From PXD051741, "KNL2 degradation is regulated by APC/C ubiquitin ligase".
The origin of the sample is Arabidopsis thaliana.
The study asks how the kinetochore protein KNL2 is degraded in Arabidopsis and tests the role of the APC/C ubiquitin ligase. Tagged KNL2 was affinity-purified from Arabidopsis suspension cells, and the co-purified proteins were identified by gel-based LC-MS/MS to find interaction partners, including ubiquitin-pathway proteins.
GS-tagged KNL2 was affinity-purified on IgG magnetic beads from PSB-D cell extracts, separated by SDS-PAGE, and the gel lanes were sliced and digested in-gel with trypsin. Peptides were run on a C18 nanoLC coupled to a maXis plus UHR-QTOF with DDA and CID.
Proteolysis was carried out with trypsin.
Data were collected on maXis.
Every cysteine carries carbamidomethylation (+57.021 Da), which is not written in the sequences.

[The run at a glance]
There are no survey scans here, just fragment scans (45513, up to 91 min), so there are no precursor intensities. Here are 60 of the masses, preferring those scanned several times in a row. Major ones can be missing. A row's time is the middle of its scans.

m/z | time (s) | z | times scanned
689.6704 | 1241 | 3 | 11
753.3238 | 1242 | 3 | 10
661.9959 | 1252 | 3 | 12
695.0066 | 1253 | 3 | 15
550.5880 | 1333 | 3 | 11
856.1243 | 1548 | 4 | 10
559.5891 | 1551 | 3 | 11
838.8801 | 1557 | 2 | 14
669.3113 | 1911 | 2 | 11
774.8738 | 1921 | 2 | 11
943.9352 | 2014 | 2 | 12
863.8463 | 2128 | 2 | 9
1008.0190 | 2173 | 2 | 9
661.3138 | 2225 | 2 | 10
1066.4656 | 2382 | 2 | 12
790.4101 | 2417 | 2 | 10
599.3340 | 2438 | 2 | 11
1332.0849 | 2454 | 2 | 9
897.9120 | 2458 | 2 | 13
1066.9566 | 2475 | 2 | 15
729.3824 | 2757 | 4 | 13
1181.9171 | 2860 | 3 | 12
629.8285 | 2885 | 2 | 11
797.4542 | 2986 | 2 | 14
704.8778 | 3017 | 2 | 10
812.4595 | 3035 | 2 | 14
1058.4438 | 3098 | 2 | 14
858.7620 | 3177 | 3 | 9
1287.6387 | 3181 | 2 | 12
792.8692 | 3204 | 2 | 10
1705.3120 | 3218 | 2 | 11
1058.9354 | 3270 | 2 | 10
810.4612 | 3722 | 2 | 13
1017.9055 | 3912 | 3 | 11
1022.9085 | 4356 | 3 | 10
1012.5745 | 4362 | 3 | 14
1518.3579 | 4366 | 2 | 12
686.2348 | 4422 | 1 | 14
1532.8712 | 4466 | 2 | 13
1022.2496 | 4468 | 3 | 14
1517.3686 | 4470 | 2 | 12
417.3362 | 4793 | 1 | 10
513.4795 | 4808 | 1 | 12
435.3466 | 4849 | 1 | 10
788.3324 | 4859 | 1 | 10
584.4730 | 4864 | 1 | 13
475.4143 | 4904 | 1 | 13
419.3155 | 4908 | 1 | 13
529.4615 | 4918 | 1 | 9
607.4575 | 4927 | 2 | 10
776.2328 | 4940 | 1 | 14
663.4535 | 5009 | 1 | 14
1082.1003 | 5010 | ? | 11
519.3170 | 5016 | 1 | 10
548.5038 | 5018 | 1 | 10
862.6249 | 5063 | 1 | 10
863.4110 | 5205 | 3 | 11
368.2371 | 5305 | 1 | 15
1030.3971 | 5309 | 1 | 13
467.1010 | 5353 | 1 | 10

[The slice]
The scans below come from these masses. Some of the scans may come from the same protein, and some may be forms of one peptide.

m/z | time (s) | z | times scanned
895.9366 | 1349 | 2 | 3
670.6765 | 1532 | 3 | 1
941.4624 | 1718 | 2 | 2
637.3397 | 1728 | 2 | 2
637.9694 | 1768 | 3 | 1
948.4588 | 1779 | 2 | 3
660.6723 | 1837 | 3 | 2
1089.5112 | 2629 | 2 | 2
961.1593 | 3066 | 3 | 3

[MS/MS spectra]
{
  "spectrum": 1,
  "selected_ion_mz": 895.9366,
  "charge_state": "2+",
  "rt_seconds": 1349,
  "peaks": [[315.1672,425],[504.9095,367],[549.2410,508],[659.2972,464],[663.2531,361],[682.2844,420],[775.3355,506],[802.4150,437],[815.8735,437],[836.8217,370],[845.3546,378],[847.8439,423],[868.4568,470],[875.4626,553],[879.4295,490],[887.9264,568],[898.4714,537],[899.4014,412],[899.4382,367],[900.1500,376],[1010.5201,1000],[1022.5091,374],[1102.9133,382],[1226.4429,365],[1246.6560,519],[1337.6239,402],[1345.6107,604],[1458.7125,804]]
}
What each peak is: y9 (1010.52), y11 +HV (1246.66), b6 (682.28), b12 (1345.61), b13 +L (1458.71), y3-H2O (315.17)
What it could be:
1. TENEAHVHNEALLEGK, 90%
From: Mitochondrial ATP synthase D chain-related protein (At2g38580, Q682E1)

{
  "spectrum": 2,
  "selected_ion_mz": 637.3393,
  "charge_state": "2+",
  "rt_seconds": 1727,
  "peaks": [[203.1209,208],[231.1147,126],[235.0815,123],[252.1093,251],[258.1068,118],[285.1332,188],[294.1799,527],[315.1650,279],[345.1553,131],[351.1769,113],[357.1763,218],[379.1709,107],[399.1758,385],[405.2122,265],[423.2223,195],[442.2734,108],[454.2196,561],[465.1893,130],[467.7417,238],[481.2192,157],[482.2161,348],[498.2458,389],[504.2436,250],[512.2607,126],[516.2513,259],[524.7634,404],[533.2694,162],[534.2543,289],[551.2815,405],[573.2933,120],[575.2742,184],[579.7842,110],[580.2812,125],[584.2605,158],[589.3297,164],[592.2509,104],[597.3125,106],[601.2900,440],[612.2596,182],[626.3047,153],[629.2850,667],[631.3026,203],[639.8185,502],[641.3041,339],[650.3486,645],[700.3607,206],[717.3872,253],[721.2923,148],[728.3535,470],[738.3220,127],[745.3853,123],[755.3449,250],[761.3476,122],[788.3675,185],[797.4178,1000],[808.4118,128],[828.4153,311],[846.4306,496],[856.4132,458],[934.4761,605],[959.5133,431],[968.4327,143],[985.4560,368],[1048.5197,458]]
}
What each peak is: y5 (589.33), y6 +Q (717.39), y7 +E (846.43), y8 +L (959.51), b3 +SNL (315.17), y6-NH3 (700.36), y7-H2O (828.42)
What it could be:
1. SNLLEQNQSLK, 90%
From: Mitochondrial ATP synthase D chain-related protein (At2g38580, Q682E1)

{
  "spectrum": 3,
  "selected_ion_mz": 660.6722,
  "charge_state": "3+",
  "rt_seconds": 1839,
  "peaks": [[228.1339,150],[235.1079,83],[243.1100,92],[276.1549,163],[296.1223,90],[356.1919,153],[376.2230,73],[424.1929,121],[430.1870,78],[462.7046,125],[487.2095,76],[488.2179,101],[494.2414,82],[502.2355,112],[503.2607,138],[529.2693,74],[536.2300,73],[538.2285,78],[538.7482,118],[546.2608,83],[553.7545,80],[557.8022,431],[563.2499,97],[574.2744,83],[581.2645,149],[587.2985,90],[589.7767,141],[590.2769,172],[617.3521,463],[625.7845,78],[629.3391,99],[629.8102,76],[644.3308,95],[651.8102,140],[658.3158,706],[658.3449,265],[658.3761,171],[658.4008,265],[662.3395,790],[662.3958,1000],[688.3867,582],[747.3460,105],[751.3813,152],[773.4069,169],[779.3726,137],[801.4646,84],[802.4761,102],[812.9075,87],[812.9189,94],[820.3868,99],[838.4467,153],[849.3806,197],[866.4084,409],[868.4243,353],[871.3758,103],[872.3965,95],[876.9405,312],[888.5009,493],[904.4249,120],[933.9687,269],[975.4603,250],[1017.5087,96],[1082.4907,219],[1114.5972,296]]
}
What each peak is: y2 +EK (276.15), y5 +IEV (617.35), y6 +A (688.39), y7 +L (801.46), y8 +S (888.50), y10 +PE (1114.60), y10++ (557.80), y15++ (812.91), y16++ +Q (876.94), y17++ +N (933.97), b2 +LN (228.13), b3 +Q (356.19), b7 (779.37), b8 +S (866.41), b11++ +PES (590.28), y16-NH3++ (868.42), b8-NH3 (849.38), b11-H2O++ (581.26), a7 (751.38), int SQHA (424.19)
What it could be:
1. LNQSQHASPESLAIEVEK, 99%
From: Mitochondrial ATP synthase D chain-related protein (At2g38580, Q682E1)

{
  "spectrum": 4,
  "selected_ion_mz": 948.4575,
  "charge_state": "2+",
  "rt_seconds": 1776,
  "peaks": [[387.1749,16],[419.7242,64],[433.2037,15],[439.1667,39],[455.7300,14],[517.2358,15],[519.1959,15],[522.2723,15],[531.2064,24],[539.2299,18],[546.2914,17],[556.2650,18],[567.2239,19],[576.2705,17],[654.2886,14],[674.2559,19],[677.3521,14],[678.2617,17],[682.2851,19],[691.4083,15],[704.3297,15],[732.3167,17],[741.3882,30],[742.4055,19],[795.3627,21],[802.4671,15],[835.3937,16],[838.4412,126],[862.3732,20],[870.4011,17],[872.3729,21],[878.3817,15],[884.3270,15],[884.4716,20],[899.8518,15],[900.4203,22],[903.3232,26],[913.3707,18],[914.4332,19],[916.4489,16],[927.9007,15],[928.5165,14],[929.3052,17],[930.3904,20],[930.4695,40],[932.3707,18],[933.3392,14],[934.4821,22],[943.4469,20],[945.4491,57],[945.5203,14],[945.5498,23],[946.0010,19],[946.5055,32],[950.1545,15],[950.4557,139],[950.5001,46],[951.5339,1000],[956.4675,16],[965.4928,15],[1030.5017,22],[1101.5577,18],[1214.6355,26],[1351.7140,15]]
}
What each peak is: y3 +EER (433.20), y4 +L (546.29), y9 (1101.56), y10 +I (1214.64), y11 +H (1351.71), b6 (682.29), b7 +I (795.36), y8-NH3 (956.47), a6 (654.29)
What it could be:
1. TENEAHIQNEALLEER, 90%
From: Mitochondrial ATP synthase D chain-related protein (At2g38580, Q682E1)

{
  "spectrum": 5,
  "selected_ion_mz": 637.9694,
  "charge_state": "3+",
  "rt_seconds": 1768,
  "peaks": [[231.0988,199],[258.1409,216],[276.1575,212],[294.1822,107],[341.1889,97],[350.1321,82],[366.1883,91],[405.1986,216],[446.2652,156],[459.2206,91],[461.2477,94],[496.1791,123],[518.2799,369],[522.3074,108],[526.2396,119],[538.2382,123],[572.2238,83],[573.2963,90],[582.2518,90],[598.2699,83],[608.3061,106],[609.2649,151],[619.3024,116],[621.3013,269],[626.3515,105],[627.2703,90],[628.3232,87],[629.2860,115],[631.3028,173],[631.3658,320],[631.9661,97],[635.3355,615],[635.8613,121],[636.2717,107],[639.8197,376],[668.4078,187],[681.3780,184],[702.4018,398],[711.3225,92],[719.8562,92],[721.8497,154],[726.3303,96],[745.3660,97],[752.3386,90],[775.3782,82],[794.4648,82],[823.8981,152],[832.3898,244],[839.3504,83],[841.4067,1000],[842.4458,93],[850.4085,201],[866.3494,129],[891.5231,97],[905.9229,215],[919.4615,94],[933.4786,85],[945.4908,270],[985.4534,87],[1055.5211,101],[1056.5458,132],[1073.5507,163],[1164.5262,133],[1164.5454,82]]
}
What each peak is: y2 +EK (276.16), y3 +E (405.20), y4 +L (518.28), y5 +L (631.37), y6 +A (702.40), y8 +NE (945.49), y9 +Q (1073.55), y12++ +DHI (719.86), y14++ +NE (841.41), y15++ +E (905.92), b2 +TE (231.10), b7 (839.35), y2-H2O (258.14), y9-H2O (1055.52), y13-H2O++ (775.38), y14-H2O++ (832.39), p-H2O+++ (631.97), int NEDH (496.18)
What it could be:
1. TENEDHIQNEALLEEK, 99%
From: Mitochondrial ATP synthase D chain-related protein (At2g38580, Q682E1)

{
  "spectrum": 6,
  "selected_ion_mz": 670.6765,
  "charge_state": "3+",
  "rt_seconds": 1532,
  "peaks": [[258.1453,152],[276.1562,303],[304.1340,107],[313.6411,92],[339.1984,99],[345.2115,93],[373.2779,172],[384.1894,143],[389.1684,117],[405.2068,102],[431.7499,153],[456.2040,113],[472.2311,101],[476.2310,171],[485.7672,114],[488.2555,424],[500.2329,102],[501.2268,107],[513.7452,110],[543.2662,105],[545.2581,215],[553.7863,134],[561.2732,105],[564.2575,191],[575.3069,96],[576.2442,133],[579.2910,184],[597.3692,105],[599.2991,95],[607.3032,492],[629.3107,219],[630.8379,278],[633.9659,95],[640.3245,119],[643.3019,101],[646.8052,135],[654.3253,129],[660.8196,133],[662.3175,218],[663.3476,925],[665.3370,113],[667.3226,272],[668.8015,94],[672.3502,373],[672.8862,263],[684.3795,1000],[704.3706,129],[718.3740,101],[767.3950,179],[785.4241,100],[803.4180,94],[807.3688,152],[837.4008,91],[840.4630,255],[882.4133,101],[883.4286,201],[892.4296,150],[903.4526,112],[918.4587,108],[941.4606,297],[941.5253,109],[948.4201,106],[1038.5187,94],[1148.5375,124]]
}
What each peak is: y2 +EK (276.16), y4 +AE (476.23), y5 +V (575.31), y10 (1148.54), y11++ +H (643.30), y16++ (941.46), b5 (597.37), b7++ +QH (431.75), b9++ +DE (553.79), b12++ +ESL (718.37), b14++ +VA (803.42), y2-H2O (258.15), y15-NH3++ (883.43), b3-NH3 (339.20)
What it could be:
1. KVQQLQHDEESLVAEEK, 99%
From: Mitochondrial ATP synthase D chain-related protein (At2g38580, Q682E1)

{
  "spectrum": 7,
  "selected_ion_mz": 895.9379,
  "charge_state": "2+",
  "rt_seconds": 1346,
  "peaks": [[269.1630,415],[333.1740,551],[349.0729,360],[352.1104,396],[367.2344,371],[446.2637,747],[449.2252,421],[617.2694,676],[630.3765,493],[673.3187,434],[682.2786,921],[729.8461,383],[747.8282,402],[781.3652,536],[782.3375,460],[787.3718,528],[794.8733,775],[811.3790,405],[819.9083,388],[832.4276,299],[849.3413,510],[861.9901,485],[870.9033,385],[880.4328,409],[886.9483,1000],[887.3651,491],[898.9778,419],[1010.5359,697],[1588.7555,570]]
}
What each peak is: y3 +EGK (333.17), y4 +L (446.26), y6 +AL (630.38), y9 +HNE (1010.54), b6 (682.28), b12++ (673.32), b13++ +L (729.85), p-H2O++ (886.95)
What it could be:
1. TENEAHVHNEALLEGK, 90%
From: Mitochondrial ATP synthase D chain-related protein (At2g38580, Q682E1)

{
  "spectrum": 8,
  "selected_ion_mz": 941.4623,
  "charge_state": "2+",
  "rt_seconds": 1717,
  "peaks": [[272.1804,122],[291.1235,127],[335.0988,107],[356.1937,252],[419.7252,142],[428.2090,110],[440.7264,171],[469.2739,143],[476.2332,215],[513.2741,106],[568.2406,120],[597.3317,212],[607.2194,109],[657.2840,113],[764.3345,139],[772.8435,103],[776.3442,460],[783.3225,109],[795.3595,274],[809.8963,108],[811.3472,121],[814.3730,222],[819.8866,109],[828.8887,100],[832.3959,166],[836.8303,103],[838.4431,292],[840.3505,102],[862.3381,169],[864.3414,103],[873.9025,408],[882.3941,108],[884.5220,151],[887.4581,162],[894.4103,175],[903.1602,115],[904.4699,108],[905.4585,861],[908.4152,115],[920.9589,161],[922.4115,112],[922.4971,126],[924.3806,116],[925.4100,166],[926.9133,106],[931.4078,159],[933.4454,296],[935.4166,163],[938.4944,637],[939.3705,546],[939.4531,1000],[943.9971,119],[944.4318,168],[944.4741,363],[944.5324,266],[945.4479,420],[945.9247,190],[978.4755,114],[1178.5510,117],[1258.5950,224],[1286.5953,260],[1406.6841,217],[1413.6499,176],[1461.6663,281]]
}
What each peak is: y4 (476.23), y8 (904.47), y12 (1413.65), b3 +VQQ (356.19), b4 +L (469.27), b5 +Q (597.33), b8 +HDE (978.48), b12 (1406.68), b7-NH3 (832.40)
What it could be:
1. VQQLQHDEESLVAEEK, 90%
From: Mitochondrial ATP synthase D chain-related protein (At2g38580, Q682E1)

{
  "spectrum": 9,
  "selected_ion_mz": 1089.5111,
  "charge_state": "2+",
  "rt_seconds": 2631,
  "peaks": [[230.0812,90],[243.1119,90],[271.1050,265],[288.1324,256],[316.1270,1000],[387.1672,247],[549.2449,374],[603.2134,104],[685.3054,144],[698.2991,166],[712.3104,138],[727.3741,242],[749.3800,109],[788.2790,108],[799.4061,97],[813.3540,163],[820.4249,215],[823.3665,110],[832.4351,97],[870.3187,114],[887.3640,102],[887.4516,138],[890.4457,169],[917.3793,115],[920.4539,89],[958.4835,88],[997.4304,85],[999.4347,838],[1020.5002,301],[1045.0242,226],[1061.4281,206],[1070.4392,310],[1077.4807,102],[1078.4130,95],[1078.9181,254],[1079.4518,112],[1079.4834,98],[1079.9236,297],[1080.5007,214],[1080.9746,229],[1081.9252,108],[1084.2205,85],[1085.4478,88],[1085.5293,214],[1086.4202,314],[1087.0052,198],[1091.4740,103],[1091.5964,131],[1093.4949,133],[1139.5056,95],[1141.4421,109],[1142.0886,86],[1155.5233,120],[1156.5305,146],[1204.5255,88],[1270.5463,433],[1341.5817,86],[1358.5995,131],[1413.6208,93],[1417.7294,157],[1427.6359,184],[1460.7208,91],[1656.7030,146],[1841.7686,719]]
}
What each peak is: y6 (749.38), y7 +A (820.42), y9 +EA (1020.50), b6 (603.21), b9 +LNS (917.38), b13 (1358.60), b7-H2O (698.30), b12-NH3 (1270.55), b13-NH3 (1341.58), p-H2O++ (1080.50)
What it could be:
1. GASEEELNSQIEAACTLVEK, 60%
From: Mitochondrial ATP synthase D chain-related protein (At2g38580, Q682E1), if the peptide is right

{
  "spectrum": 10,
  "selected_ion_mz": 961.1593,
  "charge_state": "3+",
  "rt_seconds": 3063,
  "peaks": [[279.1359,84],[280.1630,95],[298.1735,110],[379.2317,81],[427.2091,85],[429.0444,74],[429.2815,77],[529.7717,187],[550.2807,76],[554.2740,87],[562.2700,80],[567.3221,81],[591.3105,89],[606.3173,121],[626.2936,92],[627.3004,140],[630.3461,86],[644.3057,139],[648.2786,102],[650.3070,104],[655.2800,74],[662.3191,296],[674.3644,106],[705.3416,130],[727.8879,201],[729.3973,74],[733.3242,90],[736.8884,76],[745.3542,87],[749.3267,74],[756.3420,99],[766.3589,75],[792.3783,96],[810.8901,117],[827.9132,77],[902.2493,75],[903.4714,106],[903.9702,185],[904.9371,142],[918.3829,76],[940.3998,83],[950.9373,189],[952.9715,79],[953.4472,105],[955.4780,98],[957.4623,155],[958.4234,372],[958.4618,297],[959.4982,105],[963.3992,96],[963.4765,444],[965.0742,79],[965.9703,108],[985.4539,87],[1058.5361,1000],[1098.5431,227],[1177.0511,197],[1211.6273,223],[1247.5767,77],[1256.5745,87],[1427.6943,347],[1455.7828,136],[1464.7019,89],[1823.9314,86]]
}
What each peak is: y5 (648.28), y6 +T (749.33), y9 +PIV (1058.54), y9++ (529.77), y13++ (727.89), b3 +SPL (298.17), b9 (985.45), b10 +L (1098.54), b11 +I (1211.63), b13 +SE (1427.69), b17 (1823.93), b3-H2O (280.16), a9 (957.46), p-NH3+++ (955.48)
What it could be:
1. SPLDTTNQQLISEPLSVPIVTDEEQK, 90%
From: Protein PSK SIMULATOR 3 (PSI3, P0DO24)

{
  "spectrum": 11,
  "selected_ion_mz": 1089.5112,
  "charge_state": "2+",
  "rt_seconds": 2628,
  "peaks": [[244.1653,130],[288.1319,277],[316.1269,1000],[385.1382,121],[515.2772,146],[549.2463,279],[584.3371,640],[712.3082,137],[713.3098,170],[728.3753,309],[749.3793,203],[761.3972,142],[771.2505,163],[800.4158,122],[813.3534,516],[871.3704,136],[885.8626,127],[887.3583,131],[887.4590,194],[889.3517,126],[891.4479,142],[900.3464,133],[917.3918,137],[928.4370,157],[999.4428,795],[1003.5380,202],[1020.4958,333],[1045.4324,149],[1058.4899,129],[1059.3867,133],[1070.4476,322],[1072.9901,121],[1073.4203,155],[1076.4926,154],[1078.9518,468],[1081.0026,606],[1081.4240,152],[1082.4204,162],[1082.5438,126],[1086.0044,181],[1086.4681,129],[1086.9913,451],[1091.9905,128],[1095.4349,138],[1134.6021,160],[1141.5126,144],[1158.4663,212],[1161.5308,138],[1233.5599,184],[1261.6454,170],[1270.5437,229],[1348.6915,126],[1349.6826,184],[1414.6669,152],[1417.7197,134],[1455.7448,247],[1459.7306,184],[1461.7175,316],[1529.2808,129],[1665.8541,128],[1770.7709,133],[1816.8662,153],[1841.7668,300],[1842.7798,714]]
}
What each peak is: y6 (749.38), y8 +AA (891.45), y9 +E (1020.50), y11 +QI (1261.65), y12 +S (1348.69), b9 (917.39), b10 +Q (1045.43), y16-NH3 (1816.87), b9-NH3 (900.35), b11-NH3 (1141.51), b12-NH3 (1270.54), p-NH3++ (1081.00)
What it could be:
1. GASEEELNSQIEAACTLVEK, 90%
From: Mitochondrial ATP synthase D chain-related protein (At2g38580, Q682E1)

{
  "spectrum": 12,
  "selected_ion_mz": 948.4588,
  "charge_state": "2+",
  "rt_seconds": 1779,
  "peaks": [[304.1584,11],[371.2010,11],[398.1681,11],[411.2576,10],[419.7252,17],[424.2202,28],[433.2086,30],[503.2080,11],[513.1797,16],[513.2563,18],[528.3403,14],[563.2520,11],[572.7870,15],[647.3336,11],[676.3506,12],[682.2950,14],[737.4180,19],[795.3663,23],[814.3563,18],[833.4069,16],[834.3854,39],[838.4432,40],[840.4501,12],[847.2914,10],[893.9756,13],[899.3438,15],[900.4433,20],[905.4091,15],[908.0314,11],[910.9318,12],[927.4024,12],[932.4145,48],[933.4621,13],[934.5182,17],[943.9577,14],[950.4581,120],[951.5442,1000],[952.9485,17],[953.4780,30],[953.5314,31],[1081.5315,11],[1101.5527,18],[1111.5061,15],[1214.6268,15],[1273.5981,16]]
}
The same precursor as scan 4 and at about the same time. The peaks in common include that scan's b7, y3, y9 and y10.
What each peak is: y2 +ER (304.16), y3 +E (433.21), y9 (1101.55), y10 +I (1214.63), y11++ +H (676.35), y14++ +NEA (833.41), b7 (795.37), b8-H2O (905.41)
What it could be:
1. TENEAHIQNEALLEER, 90%
From: Mitochondrial ATP synthase D chain-related protein (At2g38580, Q682E1)

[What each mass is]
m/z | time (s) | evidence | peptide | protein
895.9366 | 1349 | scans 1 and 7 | TENEAHVHNEALLEGK | Mitochondrial ATP synthase D chain-related protein (Q682E1)
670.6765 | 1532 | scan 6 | KVQQLQHDEESLVAEEK | Mitochondrial ATP synthase D chain-related protein (Q682E1)
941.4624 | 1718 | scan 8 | VQQLQHDEESLVAEEK | Mitochondrial ATP synthase D chain-related protein (Q682E1)
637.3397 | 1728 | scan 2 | SNLLEQNQSLK | Mitochondrial ATP synthase D chain-related protein (Q682E1)
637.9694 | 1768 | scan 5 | TENEDHIQNEALLEEK | Mitochondrial ATP synthase D chain-related protein (Q682E1)
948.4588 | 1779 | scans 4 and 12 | TENEAHIQNEALLEER | Mitochondrial ATP synthase D chain-related protein (Q682E1)
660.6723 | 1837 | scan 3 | LNQSQHASPESLAIEVEK | Mitochondrial ATP synthase D chain-related protein (Q682E1)
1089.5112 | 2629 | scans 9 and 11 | GASEEELNSQIEAACTLVEK | Mitochondrial ATP synthase D chain-related protein (Q682E1)
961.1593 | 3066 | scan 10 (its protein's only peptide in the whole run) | SPLDTTNQQLISEPLSVPIVTDEEQK | PSI3 (rests on one peptide)

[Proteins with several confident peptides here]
- Scans 1, 2, 3, 4, 5, 6, 7, 8, 11 and 12: 8 peptides of Mitochondrial ATP synthase D chain-related protein (At2g38580, Q682E1). These scans cover residues 135-150, 156-171, 177-192, 255-271, 299-309, 328-347 and 366-383 of its 482 residues. Scan 9 may belong here too.